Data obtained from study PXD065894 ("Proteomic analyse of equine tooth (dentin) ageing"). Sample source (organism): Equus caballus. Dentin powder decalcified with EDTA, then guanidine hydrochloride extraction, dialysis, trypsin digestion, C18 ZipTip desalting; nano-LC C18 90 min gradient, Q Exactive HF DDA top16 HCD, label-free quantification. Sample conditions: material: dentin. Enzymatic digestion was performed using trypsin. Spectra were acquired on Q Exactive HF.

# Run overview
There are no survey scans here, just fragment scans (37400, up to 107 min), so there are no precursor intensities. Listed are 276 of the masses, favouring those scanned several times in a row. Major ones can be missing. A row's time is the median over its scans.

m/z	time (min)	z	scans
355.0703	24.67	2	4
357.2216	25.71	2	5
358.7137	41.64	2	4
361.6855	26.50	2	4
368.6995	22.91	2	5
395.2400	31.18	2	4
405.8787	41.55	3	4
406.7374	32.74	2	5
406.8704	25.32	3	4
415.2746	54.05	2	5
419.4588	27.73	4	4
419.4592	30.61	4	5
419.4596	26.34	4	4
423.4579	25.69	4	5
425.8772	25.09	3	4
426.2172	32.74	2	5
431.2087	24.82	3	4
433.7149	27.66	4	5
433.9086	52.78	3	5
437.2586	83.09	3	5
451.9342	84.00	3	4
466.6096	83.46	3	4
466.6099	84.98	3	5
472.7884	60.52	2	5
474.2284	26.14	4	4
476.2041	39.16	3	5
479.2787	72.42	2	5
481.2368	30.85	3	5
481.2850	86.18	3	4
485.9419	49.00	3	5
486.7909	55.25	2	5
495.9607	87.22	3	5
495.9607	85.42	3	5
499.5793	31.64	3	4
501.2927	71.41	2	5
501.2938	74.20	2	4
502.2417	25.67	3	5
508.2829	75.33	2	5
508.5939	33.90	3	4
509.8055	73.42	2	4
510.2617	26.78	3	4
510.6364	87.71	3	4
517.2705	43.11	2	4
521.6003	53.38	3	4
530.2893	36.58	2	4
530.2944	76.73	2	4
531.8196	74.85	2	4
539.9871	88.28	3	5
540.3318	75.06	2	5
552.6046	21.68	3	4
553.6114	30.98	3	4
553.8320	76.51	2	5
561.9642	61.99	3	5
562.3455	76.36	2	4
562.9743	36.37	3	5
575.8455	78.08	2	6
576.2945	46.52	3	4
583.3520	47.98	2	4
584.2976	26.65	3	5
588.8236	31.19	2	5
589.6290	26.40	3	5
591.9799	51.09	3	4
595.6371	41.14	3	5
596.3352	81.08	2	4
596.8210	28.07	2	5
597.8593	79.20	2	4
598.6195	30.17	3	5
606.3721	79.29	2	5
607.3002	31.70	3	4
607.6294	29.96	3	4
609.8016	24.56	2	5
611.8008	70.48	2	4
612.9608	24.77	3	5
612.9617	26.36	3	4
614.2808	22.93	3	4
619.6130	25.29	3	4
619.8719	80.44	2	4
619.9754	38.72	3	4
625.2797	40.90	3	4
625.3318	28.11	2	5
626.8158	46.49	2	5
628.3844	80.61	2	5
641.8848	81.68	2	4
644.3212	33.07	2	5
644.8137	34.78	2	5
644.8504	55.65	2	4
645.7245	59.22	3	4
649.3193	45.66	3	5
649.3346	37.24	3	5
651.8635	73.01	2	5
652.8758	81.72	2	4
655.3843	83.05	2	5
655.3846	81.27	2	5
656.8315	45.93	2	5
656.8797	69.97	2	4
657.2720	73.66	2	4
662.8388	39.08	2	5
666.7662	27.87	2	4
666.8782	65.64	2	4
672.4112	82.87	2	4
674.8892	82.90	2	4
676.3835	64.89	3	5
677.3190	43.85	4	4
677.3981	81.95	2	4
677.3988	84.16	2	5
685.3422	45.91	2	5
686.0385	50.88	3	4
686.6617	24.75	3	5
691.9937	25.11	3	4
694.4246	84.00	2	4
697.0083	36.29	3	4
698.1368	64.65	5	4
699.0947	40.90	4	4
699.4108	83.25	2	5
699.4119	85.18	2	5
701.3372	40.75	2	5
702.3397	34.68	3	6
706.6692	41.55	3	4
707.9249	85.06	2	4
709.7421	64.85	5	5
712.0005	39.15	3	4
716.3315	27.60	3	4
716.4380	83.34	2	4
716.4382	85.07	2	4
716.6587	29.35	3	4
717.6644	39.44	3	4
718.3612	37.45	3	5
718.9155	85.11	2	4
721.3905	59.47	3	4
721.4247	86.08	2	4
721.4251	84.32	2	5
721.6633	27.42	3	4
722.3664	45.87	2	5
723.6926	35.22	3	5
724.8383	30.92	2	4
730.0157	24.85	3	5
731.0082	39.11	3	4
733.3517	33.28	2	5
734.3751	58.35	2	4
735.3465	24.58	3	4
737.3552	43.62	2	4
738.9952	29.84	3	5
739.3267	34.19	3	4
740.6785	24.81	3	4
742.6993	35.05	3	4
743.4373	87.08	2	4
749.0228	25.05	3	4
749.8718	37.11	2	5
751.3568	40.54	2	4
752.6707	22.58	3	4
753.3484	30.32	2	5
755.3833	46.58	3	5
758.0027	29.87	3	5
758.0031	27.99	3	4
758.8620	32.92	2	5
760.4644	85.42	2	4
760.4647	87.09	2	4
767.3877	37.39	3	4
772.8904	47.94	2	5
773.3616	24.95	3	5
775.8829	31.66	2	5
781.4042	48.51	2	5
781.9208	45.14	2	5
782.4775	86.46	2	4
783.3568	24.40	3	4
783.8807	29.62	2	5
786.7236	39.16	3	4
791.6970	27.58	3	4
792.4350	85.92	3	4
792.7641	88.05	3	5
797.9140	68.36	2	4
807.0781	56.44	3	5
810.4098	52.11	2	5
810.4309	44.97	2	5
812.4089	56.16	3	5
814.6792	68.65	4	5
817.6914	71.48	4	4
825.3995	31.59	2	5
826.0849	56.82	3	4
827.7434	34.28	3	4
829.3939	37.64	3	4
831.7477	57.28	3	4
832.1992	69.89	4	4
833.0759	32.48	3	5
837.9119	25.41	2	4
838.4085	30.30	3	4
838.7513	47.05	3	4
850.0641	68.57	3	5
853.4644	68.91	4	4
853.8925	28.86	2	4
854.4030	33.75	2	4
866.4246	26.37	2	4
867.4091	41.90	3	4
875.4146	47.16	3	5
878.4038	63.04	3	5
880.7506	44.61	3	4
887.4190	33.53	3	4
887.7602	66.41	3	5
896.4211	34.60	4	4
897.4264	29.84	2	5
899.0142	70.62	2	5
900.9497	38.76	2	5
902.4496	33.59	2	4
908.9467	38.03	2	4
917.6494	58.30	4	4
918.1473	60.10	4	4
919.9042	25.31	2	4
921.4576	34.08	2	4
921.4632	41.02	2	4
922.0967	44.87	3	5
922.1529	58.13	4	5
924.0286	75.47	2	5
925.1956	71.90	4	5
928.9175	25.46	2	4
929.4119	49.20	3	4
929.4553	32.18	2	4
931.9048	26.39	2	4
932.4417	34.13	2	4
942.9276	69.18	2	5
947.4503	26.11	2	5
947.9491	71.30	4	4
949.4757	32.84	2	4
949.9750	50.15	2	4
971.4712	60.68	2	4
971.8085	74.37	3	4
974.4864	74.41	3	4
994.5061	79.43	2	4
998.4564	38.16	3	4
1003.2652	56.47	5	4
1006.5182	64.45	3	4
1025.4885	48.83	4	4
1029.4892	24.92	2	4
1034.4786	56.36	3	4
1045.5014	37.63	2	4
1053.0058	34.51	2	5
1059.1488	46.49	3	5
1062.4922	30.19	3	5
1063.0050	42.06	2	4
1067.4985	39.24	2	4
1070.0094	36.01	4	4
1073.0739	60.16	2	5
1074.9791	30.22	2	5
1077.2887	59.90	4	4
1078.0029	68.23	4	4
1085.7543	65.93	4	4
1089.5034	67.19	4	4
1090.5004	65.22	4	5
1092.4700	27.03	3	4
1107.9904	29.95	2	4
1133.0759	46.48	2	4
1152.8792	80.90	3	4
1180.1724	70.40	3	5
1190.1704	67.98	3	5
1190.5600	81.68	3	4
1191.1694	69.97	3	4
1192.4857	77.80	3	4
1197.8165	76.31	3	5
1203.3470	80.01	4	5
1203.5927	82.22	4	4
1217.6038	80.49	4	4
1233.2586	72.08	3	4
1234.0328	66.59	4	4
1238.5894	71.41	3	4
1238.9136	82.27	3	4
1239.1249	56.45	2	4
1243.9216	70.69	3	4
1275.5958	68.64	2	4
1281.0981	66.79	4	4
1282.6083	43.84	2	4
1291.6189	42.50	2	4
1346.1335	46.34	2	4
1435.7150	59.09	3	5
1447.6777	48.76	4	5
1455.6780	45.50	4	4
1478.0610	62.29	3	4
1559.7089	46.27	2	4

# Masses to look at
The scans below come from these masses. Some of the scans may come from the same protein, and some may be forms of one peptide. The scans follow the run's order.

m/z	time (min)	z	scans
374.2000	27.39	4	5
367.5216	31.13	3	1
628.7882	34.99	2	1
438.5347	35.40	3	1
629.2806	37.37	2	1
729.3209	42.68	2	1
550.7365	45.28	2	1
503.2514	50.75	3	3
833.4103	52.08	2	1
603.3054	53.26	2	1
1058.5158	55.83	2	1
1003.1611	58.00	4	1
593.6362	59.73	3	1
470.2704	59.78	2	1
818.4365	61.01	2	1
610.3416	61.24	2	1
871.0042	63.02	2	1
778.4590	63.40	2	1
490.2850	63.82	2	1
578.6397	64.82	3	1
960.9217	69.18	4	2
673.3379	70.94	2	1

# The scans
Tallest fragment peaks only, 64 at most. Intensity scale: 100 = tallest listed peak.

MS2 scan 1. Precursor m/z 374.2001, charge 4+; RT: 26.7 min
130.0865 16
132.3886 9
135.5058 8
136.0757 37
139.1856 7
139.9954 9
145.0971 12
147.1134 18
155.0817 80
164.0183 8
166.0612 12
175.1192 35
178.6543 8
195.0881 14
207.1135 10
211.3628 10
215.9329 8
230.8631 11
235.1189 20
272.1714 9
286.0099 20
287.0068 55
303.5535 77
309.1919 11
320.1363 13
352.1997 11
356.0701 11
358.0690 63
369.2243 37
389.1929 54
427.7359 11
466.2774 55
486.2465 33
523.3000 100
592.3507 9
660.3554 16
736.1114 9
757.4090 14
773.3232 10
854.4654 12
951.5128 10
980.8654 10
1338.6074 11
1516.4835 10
What it could be: {"GPPPHGPPPHGPPPR": 0.99}
Marked peaks: y1 (175.1192), y2 (272.1714), y3 (369.2243), y4 (466.2774), y5 (523.3000), y6 (660.3554), y7 (757.4090), y8 (854.4654), y8(2+) (427.7359), y9 (951.5128), b2 (155.0817), b5 (486.2465), y3-NH3 (352.1997), internal HG (195.0881), internal PH (235.1189), internal PPHG (389.1929)

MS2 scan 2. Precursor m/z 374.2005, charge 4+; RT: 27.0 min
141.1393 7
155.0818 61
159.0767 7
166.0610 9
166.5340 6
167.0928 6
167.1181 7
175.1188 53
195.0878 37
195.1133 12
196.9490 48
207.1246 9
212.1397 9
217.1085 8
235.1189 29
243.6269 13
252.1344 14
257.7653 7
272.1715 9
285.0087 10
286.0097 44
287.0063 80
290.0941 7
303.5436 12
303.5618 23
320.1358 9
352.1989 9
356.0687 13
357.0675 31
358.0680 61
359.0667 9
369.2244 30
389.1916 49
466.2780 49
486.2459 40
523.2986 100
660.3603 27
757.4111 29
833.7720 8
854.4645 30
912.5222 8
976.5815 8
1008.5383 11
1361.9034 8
The same precursor as scan 1 and at about the same time. Shared peaks include scan 1's y1, y2, y3, y4, y5, y6, y7 and y8.
What it could be: {"GPPPHGPPPHGPPPR": 0.99}
Marked peaks: y1 (175.1188), y2 (272.1715), y3 (369.2244), y4 (466.2780), y5 (523.2986), y6 (660.3603), y7 (757.4111), y8 (854.4645), y10 (1008.5383), b2 (155.0818), b3 (252.1344), b5 (486.2459), b5(2+) (243.6269), y3-NH3 (352.1989), internal HG-CO (167.0928), internal PP-CO (167.1181), internal HG (195.0878), internal PP (195.1133), internal PH-CO (207.1246), internal PH (235.1189), internal PPHG (389.1916)

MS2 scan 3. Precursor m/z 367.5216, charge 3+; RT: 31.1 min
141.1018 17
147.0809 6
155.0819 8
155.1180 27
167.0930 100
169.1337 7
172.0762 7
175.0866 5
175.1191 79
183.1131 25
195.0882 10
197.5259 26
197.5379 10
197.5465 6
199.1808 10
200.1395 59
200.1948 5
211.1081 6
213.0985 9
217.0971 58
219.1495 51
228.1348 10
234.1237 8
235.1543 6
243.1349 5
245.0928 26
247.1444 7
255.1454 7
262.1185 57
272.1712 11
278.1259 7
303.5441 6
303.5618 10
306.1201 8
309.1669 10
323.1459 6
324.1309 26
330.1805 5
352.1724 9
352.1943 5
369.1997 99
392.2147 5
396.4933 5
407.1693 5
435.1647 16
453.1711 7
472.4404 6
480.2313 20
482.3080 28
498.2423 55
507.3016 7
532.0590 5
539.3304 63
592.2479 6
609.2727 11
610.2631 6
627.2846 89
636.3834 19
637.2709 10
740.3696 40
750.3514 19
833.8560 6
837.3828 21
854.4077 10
What it could be: {"VFNLEEH[Carbamidomethyl]R": 0.75}
Marked peaks: y1 (175.1191), y2 (369.1997), y3 (498.2423), y4 (627.2846), y5 (740.3696), y6 (854.4077), b2 (247.1444), y2-NH3 (352.1724), y3-H2O (480.2313), y4-H2O (609.2727), y4-NH3 (610.2631), y6-NH3 (837.3828), a2 (219.1495), internal EEH[Carbamidomethyl]-H2O (435.1647), internal EEH[Carbamidomethyl] (453.1711)

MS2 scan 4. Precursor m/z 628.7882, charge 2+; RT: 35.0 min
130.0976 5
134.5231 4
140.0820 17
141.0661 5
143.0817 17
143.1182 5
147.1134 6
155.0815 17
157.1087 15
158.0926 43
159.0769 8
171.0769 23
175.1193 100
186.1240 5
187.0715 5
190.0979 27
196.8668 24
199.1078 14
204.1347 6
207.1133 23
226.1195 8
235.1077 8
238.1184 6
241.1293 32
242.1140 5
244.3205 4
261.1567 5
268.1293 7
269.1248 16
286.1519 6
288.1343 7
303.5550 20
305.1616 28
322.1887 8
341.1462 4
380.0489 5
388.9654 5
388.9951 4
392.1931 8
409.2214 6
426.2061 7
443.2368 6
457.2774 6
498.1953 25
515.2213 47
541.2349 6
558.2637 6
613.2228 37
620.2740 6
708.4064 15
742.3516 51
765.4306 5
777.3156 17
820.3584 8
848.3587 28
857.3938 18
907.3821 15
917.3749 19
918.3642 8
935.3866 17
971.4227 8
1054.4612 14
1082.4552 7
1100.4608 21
What it could be: {"RENDDFASFR": 0.99}
Marked peaks: y1 (175.1193), y2 (322.1887), y3 (409.2214), y6 (742.3516), y8 (971.4227), y9 (1100.4608), b2 (286.1519), b4 (515.2213), b6 (777.3156), b7 (848.3587), b8 (935.3866), b9 (1082.4552), y1-H2O (157.1087), y1-NH3 (158.0926), y2-NH3 (305.1616), y3-NH3 (392.1931), b2-NH3 (269.1248), b4-NH3 (498.1953), b5-NH3 (613.2228), b8-H2O (917.3749), b8-NH3 (918.3642), a7 (820.3584), a9 (1054.4612), p-NH3(2+) (620.2740), internal AS-H2O (141.0661), internal AS (159.0769), internal SF-CO (207.1133), internal SF (235.1077)

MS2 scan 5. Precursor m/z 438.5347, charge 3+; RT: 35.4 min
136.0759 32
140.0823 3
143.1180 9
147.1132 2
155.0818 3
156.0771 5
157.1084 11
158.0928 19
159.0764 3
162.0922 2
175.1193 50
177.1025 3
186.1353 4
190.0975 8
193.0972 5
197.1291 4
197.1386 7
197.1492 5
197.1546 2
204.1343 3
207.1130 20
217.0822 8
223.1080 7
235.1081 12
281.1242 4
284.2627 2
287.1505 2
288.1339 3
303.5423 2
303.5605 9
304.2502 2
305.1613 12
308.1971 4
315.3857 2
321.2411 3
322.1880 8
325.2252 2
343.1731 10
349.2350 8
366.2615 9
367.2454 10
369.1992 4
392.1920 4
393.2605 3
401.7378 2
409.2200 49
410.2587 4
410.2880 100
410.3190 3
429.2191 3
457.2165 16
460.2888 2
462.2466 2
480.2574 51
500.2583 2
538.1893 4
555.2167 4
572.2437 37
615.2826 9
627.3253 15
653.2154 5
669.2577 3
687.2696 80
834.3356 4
Relative to scan 4, the neutral mass is about 57.02 Da heavier. The peaks in common include that scan's y1, y2 and y3. Shifted by that mass: that scan's b2 to 343.1731, b4 to 572.2437, b6 to 834.3356.
What it could be: {"[Carbamidomethyl]-RENDDFASFR": 0.65, "RE[Carbamidomethyl]NDDFASFR": 0.10}
Marked peaks for the leading candidate: y1 (175.1193), y2 (322.1880), y3 (409.2200), y4 (480.2574), y5 (627.3253), b2 (343.1731), b3 (457.2165), b4 (572.2437), b5 (687.2696), b6 (834.3356), y1-H2O (157.1084), y1-NH3 (158.0928), y2-NH3 (305.1613), y3-NH3 (392.1920), y4-H2O (462.2466), b4-NH3 (555.2167), b5-H2O (669.2577), a1 (186.1353), a3 (429.2191), internal AS (159.0764), internal SF-CO (207.1130), internal SF (235.1081)

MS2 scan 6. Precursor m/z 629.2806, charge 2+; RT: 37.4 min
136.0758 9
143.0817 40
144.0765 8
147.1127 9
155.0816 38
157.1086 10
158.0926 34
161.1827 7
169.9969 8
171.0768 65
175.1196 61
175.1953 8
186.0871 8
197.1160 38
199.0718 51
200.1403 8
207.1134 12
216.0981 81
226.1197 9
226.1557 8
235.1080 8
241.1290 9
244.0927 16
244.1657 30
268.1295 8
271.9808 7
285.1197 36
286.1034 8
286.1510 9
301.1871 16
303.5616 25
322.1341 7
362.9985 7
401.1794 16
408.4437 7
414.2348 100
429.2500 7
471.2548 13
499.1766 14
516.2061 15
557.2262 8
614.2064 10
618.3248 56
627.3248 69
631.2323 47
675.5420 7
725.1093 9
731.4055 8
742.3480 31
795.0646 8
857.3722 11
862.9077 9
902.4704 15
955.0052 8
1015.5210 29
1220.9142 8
Compared with scan 4, this peptide measures about 0.98 Da heavier. Shared peaks include that scan's b2, y1 and y6. Shifted by that mass: that scan's b4 to 516.2061.
What it could be: {"REN[Deamidated]DDFASFR": 0.99}
Marked peaks: y1 (175.1196), y5 (627.3248), y6 (742.3480), y7 (857.3722), b2 (286.1510), b3 (401.1794), b4 (516.2061), b5 (631.2323), y1-H2O (157.1086), y1-NH3 (158.0926), b4-NH3 (499.1766), b5-NH3 (614.2064)

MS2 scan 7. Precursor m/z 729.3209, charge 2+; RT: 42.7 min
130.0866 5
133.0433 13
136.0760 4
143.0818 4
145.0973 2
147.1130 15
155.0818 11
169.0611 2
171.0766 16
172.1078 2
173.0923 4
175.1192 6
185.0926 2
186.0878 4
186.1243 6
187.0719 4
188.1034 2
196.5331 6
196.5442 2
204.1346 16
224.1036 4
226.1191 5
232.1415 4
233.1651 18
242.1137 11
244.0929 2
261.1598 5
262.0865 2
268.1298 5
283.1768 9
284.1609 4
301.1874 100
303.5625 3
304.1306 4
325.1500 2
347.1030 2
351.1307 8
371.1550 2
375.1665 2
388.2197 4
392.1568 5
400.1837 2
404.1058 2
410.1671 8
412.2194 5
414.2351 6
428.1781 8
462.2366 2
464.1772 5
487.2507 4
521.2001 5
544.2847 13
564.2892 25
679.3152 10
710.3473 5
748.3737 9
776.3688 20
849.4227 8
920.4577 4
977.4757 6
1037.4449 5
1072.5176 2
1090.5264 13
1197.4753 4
What it could be: {"FIC[Carbamidomethyl]TC[Carbamidomethyl]PDGFQGR": 0.99}
Marked peaks: y1 (175.1192), y2 (232.1415), y5 (564.2892), y6 (679.3152), y7 (776.3688), y9 (1037.4449), y10 (1197.4753), b2 (261.1598), a2 (233.1651), imm(C(cam)) (133.0433)

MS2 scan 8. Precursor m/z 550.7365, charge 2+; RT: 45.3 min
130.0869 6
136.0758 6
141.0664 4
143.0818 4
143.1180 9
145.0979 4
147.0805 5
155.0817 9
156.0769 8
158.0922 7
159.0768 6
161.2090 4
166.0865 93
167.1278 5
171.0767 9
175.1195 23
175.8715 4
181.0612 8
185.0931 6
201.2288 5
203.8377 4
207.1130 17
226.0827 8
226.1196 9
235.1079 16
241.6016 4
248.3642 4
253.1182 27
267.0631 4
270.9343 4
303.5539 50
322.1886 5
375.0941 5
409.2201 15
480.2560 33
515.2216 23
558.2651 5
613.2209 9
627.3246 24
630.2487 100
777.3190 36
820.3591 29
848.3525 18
Compared with scan 4, this peptide measures about 156.10 Da lighter. Recurring here: scan 4's b4, b6 and b7. Moved by the same mass: scan 4's y2 to 166.0865 (y1 here), y3 to 253.1182 (y2 here).
What it could be: {"RENDDFASF": 0.95}
Marked peaks: y1 (166.0865), y2 (253.1182), b4 (515.2216), b5 (630.2487), b6 (777.3190), b7 (848.3525), y2-H2O (235.1079), b5-NH3 (613.2209), a7 (820.3591), internal AS-H2O (141.0664), internal AS (159.0768)

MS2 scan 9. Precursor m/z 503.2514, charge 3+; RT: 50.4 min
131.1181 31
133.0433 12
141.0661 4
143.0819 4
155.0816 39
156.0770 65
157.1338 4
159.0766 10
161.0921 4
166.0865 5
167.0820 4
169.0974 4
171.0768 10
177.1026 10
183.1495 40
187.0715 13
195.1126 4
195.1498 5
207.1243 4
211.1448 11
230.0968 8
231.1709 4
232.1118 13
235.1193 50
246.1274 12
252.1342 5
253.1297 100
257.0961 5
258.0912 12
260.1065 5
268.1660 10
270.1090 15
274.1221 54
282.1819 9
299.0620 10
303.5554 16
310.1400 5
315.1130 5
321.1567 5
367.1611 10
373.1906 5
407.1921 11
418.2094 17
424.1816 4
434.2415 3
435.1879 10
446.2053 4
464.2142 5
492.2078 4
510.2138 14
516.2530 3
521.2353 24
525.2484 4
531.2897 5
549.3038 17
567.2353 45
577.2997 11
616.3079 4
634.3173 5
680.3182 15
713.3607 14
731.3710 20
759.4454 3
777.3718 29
What it could be: {"GPPPDGPLPLGPC[Carbamidomethyl]PH": 0.99}
Marked peaks: y1 (156.0770), y2 (253.1297), y4 (510.2138), y5 (567.2353), y6 (680.3182), y7 (777.3718), b2 (155.0816), b3 (252.1342), b5 (464.2142), b6 (521.2353), b8 (731.3710), y2-H2O (235.1193), b5-H2O (446.2053), b8-H2O (713.3607), internal PL-CO (183.1495), internal PP (195.1126), internal PL (211.1448), internal PC[Carbamidomethyl]-CO (230.0968), internal PC[Carbamidomethyl] (258.0912), internal GPL (268.1660), internal PDG (270.1090), internal PPD (310.1400), internal GPC[Carbamidomethyl] (315.1130), internal PPDG (367.1611), internal PPPD (407.1921), internal PLGPC[Carbamidomethyl] (525.2484), internal PPDGPL (577.2997), imm(C(cam)) (133.0433)

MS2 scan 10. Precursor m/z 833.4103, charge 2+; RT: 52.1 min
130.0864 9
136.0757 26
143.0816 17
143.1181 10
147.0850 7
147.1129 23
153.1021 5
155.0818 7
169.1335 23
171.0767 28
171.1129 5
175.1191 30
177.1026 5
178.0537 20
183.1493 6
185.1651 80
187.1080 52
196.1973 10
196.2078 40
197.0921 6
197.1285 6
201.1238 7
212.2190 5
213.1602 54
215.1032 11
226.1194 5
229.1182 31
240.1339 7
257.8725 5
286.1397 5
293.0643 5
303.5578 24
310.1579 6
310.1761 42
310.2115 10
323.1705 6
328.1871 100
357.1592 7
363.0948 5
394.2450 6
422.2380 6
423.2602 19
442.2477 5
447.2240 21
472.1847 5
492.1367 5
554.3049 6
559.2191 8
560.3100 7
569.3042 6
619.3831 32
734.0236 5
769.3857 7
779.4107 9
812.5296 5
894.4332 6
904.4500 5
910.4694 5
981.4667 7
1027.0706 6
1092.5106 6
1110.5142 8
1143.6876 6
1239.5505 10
What it could be: {"VLDVEESDC[Carbamidomethyl]PVLYK": 0.99}
Marked peaks: y1 (147.1129), y2 (310.1761), y3 (423.2602), y5 (619.3831), y6 (779.4107), y7 (894.4332), y8 (981.4667), y9 (1110.5142), y10 (1239.5505), b2 (213.1602), b3 (328.1871), y1-NH3 (130.0864), y9-H2O (1092.5106), a2 (185.1651), internal PV-CO (169.1335), internal DV-CO (187.1080), internal PV (197.1285), internal LD-CO (201.1238), internal DV (215.1032), internal LD (229.1182), internal PVL (310.2115), internal C[Carbamidomethyl]PV (357.1592), internal SDC[Carbamidomethyl] (363.0948), internal DC[Carbamidomethyl]PV (472.1847), internal ESDC[Carbamidomethyl] (492.1367), imm(Y) (136.0757)

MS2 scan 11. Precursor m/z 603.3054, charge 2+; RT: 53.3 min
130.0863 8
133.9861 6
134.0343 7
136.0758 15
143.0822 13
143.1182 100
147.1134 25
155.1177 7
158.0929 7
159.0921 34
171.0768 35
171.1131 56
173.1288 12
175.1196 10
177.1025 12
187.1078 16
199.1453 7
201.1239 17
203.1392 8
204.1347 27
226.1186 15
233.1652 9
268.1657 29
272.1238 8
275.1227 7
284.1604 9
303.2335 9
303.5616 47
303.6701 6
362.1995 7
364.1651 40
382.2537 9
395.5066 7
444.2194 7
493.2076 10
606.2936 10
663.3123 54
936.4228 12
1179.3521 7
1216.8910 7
What it could be: {"GIVSWGLEC[Carbamidomethyl]GK": 0.99}
Marked peaks: y1 (147.1134), y2 (204.1347), y3 (364.1651), y4 (493.2076), y5 (606.2936), y6 (663.3123), y8 (936.4228), b2 (171.1131), y1-NH3 (130.0863), y2-NH3 (187.1078), a2 (143.1182), imm(W) (159.0921)

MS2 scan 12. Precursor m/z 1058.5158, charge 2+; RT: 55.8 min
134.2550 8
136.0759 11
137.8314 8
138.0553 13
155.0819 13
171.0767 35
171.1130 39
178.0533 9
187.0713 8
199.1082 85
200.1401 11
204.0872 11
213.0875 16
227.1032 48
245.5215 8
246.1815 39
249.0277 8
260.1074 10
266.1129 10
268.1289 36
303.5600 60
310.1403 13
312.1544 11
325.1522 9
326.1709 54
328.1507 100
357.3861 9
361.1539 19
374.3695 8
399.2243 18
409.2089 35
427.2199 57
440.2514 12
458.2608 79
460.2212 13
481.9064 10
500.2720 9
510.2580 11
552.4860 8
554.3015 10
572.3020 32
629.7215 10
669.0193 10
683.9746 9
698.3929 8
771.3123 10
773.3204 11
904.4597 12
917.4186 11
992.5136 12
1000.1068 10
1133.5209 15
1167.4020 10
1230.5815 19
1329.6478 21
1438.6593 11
What it could be: {"TPEVTC[Carbamidomethyl]VVVDVSQ[Deamidated]ENPDVK": 0.90}
Marked peaks: y2 (246.1815), y4 (458.2608), y5 (572.3020), y8 (917.4186), y11 (1230.5815), y12 (1329.6478), b2 (199.1082), b3 (328.1507), b4 (427.2199), y4-H2O (440.2514), y5-H2O (554.3015), b3-H2O (310.1403), b4-H2O (409.2089), b5-H2O (510.2580), a2 (171.1130), a4 (399.2243), internal PD (213.0875), internal PE (227.1032), internal C[Carbamidomethyl]V (260.1074), internal PDV (312.1544), internal PEV (326.1709), internal VTC[Carbamidomethyl] (361.1539), internal VTC[Carbamidomethyl]V (460.2212)

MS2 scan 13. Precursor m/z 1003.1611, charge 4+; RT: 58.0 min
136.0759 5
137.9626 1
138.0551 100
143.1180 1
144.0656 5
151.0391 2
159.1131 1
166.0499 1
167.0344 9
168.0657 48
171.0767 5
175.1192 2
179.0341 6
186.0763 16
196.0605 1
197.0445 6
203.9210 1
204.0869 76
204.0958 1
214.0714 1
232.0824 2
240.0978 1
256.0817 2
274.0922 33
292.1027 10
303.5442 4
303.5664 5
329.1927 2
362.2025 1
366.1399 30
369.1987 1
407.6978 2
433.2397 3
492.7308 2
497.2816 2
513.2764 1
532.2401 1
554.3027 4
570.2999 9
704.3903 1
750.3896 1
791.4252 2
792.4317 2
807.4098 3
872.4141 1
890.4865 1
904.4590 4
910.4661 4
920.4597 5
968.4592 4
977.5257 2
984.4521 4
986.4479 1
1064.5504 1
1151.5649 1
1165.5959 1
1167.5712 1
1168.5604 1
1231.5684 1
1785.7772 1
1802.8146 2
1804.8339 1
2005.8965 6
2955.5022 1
What it could be: {"DFN[Glycan:HexNAc4Hex5NeuAc2]C[Carbamidomethyl]TTSSVSSALANTK picked at isotope +2": 0.90}
Marked peaks: y3 (362.2025), y4 (433.2397), y7 (704.3903), y8 (791.4252), y9 (890.4865), y10 (977.5257), y11 (1064.5504), y12 (1165.5959), oxonium HexNAc fragment (138.0551), oxonium HexNAc fragment (144.0656), oxonium HexNAc-2H2O (168.0657), oxonium HexNAc-H2O (186.0763), oxonium HexNAc (204.0869), oxonium NeuAc-H2O (274.0922), oxonium NeuAc (292.1027), oxonium HexHexNAc (366.1399), Y0 (1802.8146), Y1 (2005.8965), y8 isotope (792.4317)

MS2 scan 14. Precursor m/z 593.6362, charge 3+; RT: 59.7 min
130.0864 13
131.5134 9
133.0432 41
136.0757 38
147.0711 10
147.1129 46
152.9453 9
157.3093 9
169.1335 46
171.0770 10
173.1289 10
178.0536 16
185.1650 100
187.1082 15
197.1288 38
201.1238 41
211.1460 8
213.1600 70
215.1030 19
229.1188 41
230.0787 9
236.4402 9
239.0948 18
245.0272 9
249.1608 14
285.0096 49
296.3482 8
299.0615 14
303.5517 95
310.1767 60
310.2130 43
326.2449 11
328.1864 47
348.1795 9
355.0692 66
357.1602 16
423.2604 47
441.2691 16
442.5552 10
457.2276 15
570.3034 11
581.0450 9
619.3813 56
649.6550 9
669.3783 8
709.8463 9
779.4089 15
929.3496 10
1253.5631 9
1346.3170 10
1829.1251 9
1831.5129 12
Against scan 10, this peptide measures about 113.08 Da heavier. Recurring here: scan 10's y1, y2, y3, y5 and y6. Moved by the same mass: scan 10's b2 to 326.2449 (b3 here), b3 to 441.2691 (b4 here).
What it could be: {"LVLDVEESDC[Carbamidomethyl]PVLYK": 0.99}
Marked peaks: y1 (147.1129), y2 (310.1767), y3 (423.2604), y5 (619.3813), y6 (779.4089), b2 (213.1600), b3 (326.2449), b4 (441.2691), b6 (669.3783), y1-NH3 (130.0864), a2 (185.1650), internal PVL (310.2130), internal VLD (328.1864), internal C[Carbamidomethyl]PV (357.1602), internal LDVE (457.2276), imm(C(cam)) (133.0432), imm(Y) (136.0757)

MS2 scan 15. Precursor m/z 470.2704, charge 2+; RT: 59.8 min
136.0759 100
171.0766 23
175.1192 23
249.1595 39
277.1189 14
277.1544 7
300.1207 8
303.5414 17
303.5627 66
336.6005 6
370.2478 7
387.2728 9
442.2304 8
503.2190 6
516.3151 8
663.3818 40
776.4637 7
What it could be: {"YLFELVR": 0.99}
Marked peaks: y1 (175.1192), y3 (387.2728), y4 (516.3151), y5 (663.3818), y6 (776.4637), b2 (277.1544), y3-NH3 (370.2478), a2 (249.1595), internal FE (277.1189), imm(Y) (136.0759)

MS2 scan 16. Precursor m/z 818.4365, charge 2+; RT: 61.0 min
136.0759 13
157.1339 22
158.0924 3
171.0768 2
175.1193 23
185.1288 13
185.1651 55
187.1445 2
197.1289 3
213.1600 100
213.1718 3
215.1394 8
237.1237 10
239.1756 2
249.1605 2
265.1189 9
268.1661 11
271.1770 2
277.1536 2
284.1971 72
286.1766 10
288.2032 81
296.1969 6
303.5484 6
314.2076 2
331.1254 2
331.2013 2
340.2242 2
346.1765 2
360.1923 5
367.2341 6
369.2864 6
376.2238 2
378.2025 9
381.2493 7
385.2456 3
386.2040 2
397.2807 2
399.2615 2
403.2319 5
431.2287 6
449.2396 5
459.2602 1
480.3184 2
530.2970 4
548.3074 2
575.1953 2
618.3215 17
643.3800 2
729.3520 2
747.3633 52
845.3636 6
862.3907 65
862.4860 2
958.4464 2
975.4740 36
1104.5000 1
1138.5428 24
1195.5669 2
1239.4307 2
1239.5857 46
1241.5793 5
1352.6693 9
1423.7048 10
What it could be: {"VLAITYLN[Deamidated]ESQDLR": 0.99}
Marked peaks: y1 (175.1193), y2 (288.2032), y3 (403.2319), y5 (618.3215), y6 (747.3633), y7 (862.3907), y8 (975.4740), y9 (1138.5428), y10 (1239.5857), y11 (1352.6693), y12 (1423.7048), b2 (213.1600), b3 (284.1971), b4 (397.2807), y1-NH3 (158.0924), y2-NH3 (271.1770), y3-NH3 (386.2040), y6-H2O (729.3520), y7-NH3 (845.3636), y8-NH3 (958.4464), b5-H2O (480.3184), b6-H2O (643.3800), a2 (185.1651), a4 (369.2864), internal LA-CO (157.1339), internal LA (185.1288), internal IT-CO (187.1445), internal IT-H2O (197.1289), internal IT (215.1394), internal TY-CO (237.1237), internal YL-CO (249.1605), internal TY (265.1189), internal AIT-H2O (268.1661), internal YL (277.1536), internal AIT (286.1766), internal SQD (331.1254), internal ITY-H2O (360.1923), internal ITY (378.2025), internal LAIT (399.2615), internal AITY (449.2396), imm(Y) (136.0759)

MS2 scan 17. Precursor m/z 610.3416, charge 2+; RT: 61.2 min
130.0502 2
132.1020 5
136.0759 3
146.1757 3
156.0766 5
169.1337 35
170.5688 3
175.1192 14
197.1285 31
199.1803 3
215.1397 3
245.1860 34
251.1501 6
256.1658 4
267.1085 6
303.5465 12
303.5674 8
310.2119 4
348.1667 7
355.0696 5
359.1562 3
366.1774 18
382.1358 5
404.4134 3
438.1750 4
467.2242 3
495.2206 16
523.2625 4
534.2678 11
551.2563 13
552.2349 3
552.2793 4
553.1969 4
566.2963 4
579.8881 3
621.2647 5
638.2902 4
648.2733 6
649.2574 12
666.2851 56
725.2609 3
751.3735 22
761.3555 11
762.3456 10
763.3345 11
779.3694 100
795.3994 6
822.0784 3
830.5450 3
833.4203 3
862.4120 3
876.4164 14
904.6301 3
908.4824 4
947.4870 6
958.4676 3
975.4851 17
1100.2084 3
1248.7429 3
What it could be: {"IDHEGNLPVLL": 0.99}
Marked peaks: y1 (132.1020), y2 (245.1860), b3 (366.1774), b4 (495.2206), b6 (666.2851), b7 (779.3694), b8 (876.4164), b9 (975.4851), b3-H2O (348.1667), b6-H2O (648.2733), b6-NH3 (649.2574), b7-H2O (761.3555), b7-NH3 (762.3456), b9-NH3 (958.4676), a4 (467.2242), a6 (638.2902), a7 (751.3735), internal PV-CO (169.1337), internal PV (197.1285), internal HE (267.1085), internal LPV (310.2119), internal DHE (382.1358), internal HEGN (438.1750)

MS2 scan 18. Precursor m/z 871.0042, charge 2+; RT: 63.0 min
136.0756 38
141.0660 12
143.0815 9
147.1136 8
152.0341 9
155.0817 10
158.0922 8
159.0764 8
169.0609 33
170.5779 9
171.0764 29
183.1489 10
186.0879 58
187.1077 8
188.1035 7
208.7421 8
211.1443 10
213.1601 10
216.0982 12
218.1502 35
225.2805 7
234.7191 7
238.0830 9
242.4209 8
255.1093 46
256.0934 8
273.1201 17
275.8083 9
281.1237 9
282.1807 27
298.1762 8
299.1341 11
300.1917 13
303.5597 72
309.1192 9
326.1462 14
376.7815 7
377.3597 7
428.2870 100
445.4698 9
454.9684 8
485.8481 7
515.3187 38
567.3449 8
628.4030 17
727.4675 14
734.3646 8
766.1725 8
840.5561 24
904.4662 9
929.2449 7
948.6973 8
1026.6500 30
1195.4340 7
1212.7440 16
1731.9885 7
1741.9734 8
What it could be: {"GQSAGGASVSVLVLSPLAK": 0.90}
Marked peaks: y1 (147.1136), y2 (218.1502), y4 (428.2870), y5 (515.3187), y6 (628.4030), y7 (727.4675), y8 (840.5561), y10 (1026.6500), y12 (1212.7440), b2 (186.0879), b3 (273.1201), b2-NH3 (169.0609), b3-H2O (255.1093), b3-NH3 (256.0934), b4-H2O (326.1462), a2 (158.0922), internal SA-H2O (141.0660), internal SA (159.0764), internal PL-CO (183.1489), internal SV (187.1077), internal QS-CO (188.1035), internal PL (211.1443), internal VL (213.1601), internal QS (216.0982), internal PLA (282.1807), internal LSP (298.1762), internal SVL (300.1917)

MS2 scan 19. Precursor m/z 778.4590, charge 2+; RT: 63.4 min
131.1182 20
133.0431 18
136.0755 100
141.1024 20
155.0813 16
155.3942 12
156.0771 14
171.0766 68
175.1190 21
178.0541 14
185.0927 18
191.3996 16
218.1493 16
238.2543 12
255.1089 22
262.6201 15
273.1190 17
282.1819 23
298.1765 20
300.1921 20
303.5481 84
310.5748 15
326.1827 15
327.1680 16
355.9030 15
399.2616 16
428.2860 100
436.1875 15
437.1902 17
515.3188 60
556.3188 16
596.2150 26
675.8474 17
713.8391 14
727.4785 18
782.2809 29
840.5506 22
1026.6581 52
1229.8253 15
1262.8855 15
Compared with scan 18, the neutral mass is about 185.09 Da lighter. Recurring here: scan 18's y2, y4, y5, y7, y8 and y10.
What it could be: {"SAGGASVSVLVLSPLAK": 0.90}
Marked peaks: y2 (218.1493), y4 (428.2860), y5 (515.3188), y7 (727.4785), y8 (840.5506), y10 (1026.6581), b4 (273.1190), b4-H2O (255.1089), internal PLA (282.1819), internal LSP (298.1765), internal SVL (300.1921), internal VSVL (399.2616)

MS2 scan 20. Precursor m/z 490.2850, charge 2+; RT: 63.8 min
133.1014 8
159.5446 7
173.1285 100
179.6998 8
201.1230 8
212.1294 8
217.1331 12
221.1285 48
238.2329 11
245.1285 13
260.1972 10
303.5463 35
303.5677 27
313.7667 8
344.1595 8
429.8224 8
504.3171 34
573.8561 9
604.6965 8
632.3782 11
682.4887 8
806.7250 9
What it could be: {"SLFGAPFLK": 0.98}
Marked peaks: y2 (260.1972), y4 (504.3171), y6 (632.3782), b2 (201.1230), a2 (173.1285), internal PF-CO (217.1331), internal PF (245.1285)

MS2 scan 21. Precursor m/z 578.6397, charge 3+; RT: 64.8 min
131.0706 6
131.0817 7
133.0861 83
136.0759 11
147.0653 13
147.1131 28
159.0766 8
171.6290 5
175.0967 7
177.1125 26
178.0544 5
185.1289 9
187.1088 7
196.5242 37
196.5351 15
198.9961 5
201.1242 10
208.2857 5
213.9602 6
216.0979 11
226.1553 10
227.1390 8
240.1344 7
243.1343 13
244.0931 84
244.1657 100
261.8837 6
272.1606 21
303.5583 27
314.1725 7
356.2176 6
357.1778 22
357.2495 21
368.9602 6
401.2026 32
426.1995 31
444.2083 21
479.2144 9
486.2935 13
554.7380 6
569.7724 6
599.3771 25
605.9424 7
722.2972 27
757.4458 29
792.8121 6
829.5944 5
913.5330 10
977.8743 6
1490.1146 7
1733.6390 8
What it could be: {"[Carbamidomethyl]-ADLSYDVGVSALEIPK": 0.70}
Marked peaks: y1 (147.1131), y2 (244.1657), y3 (357.2495), y4 (486.2935), y5 (599.3771), y7 (757.4458), y9 (913.5330), b2 (244.0931), b3 (357.1778), b4 (444.2083), b6 (722.2972), y2-H2O (226.1553), y2-NH3 (227.1390), b4-H2O (426.1995), a2 (216.0979), internal SA-CO (131.0817), internal SA (159.0766), internal AL (185.1289), internal VS (187.1088), internal LS (201.1242), internal LE (243.1343), internal SAL (272.1606), internal ALE (314.1725), internal LEI (356.2176), internal SALE (401.2026), internal DLSY (479.2144), imm(Y) (136.0759)

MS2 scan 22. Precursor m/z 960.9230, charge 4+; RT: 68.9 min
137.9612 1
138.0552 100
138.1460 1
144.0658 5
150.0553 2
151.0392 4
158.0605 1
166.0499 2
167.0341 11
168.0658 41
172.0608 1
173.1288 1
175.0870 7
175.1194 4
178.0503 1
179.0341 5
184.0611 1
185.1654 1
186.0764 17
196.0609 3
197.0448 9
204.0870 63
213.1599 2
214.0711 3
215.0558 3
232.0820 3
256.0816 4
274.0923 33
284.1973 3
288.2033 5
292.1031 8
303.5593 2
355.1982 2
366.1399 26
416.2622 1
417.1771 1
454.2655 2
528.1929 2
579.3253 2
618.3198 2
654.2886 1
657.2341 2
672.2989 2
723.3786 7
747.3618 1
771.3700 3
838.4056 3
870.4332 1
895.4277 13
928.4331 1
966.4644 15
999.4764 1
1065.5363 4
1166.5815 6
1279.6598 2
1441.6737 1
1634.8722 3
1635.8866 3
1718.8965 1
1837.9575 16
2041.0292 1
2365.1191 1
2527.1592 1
What it could be: {"VLAITYLN[Glycan:HexNAc4Hex5NeuAc2]ESQDLR picked at isotope +1": 0.90}
Marked peaks: y1 (175.1194), y2 (288.2033), y5 (618.3198), y6 (747.3618), b2 (213.1599), b3 (284.1973), a2 (185.1654), oxonium HexNAc fragment (138.0552), oxonium HexNAc fragment (144.0658), oxonium HexNAc-2H2O (168.0658), oxonium HexNAc-H2O (186.0764), oxonium HexNAc (204.0870), oxonium NeuAc-H2O (274.0923), oxonium NeuAc (292.1031), oxonium HexHexNAc (366.1399), oxonium Hex2HexNAc (528.1929), oxonium HexHexNAcNeuAc (657.2341), Y0 (1634.8722), Y1 (1837.9575), Y2 (2041.0292), Y0 isotope (1635.8866)

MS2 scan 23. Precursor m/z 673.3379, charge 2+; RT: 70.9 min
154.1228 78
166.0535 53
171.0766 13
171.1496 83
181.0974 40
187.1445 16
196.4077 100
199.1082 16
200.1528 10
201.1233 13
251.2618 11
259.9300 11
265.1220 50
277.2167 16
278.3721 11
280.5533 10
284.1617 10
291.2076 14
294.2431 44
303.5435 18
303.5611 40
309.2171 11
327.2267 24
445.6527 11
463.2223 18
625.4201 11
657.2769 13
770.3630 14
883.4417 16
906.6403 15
What it could be: {"HEFGWILPTVM[Oxidation]": 0.99}
Marked peaks: y1 (166.0535), y2 (265.1220), y4 (463.2223), b5 (657.2769), b6 (770.3630), b7 (883.4417), y2-CH4SO (201.1233)

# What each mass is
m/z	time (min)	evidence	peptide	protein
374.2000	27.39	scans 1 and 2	GPPPHGPPPHGPPPR	hrg
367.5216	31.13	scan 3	VFNLEEH[Carbamidomethyl]R (uncertain)	hrg, if the peptide is right
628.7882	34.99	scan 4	RENDDFASFR	hrg
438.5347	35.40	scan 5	[Carbamidomethyl]-RENDDFASFR (uncertain)	hrg, if the peptide is right
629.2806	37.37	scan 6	REN[Deamidated]DDFASFR	hrg
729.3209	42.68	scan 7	FIC[Carbamidomethyl]TC[Carbamidomethyl]PDGFQGR	HABP2
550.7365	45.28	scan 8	RENDDFASF	hrg
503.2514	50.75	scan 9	GPPPDGPLPLGPC[Carbamidomethyl]PH	hrg
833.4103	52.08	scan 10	VLDVEESDC[Carbamidomethyl]PVLYK	hrg
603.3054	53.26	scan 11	GIVSWGLEC[Carbamidomethyl]GK	HABP2
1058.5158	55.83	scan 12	TPEVTC[Carbamidomethyl]VVVDVSQ[Deamidated]ENPDVK	IGHC1
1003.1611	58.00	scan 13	DFN[Glycan:HexNAc4Hex5NeuAc2]C[Carbamidomethyl]TTSSVSSALANTK picked at isotope +2	hrg
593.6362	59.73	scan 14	LVLDVEESDC[Carbamidomethyl]PVLYK	hrg
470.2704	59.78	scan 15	YLFELVR	hrg
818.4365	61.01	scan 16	VLAITYLN[Deamidated]ESQDLR	hrg
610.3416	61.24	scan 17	IDHEGNLPVLL	HTRA1
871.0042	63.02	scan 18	GQSAGGASVSVLVLSPLAK	Carboxylic ester hydrolase (A0A9L0SFT5)
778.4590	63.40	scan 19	SAGGASVSVLVLSPLAK	Carboxylic ester hydrolase (A0A9L0SFT5)
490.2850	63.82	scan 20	SLFGAPFLK	Carboxylic ester hydrolase (A0A9L0SFT5)
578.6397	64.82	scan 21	[Carbamidomethyl]-ADLSYDVGVSALEIPK (uncertain)	hrg, if the peptide is right
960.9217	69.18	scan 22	VLAITYLN[Glycan:HexNAc4Hex5NeuAc2]ESQDLR picked at isotope +1	hrg
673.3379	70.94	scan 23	HEFGWILPTVM[Oxidation]	Carboxylic ester hydrolase (A0A9L0SFT5)

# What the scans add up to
- Scans 1, 2, 4, 6, 8, 9, 10, 13, 14, 15, 16 and 22: 9 peptides of Histidine-rich glycoprotein (hrg, A0A915VF08). These scans cover residues 49-55, 72-86, 110-123, 126-142, 170-179 and 324-353 of its 509 residues. Scans 3, 5 and 21 may belong here too.
- Scans 7 and 11: 2 peptides of Factor VII-activating protease (HABP2, A0A5F5PJC3). These scans cover residues 133-144 and 484-494 of its 519 residues.
- Scans 18, 19, 20 and 23: 4 peptides of Carboxylic ester hydrolase (LOC100050685, A0A9L0SFT5). These scans cover residues 220-238, 340-350 and 460-468 of its 550 residues.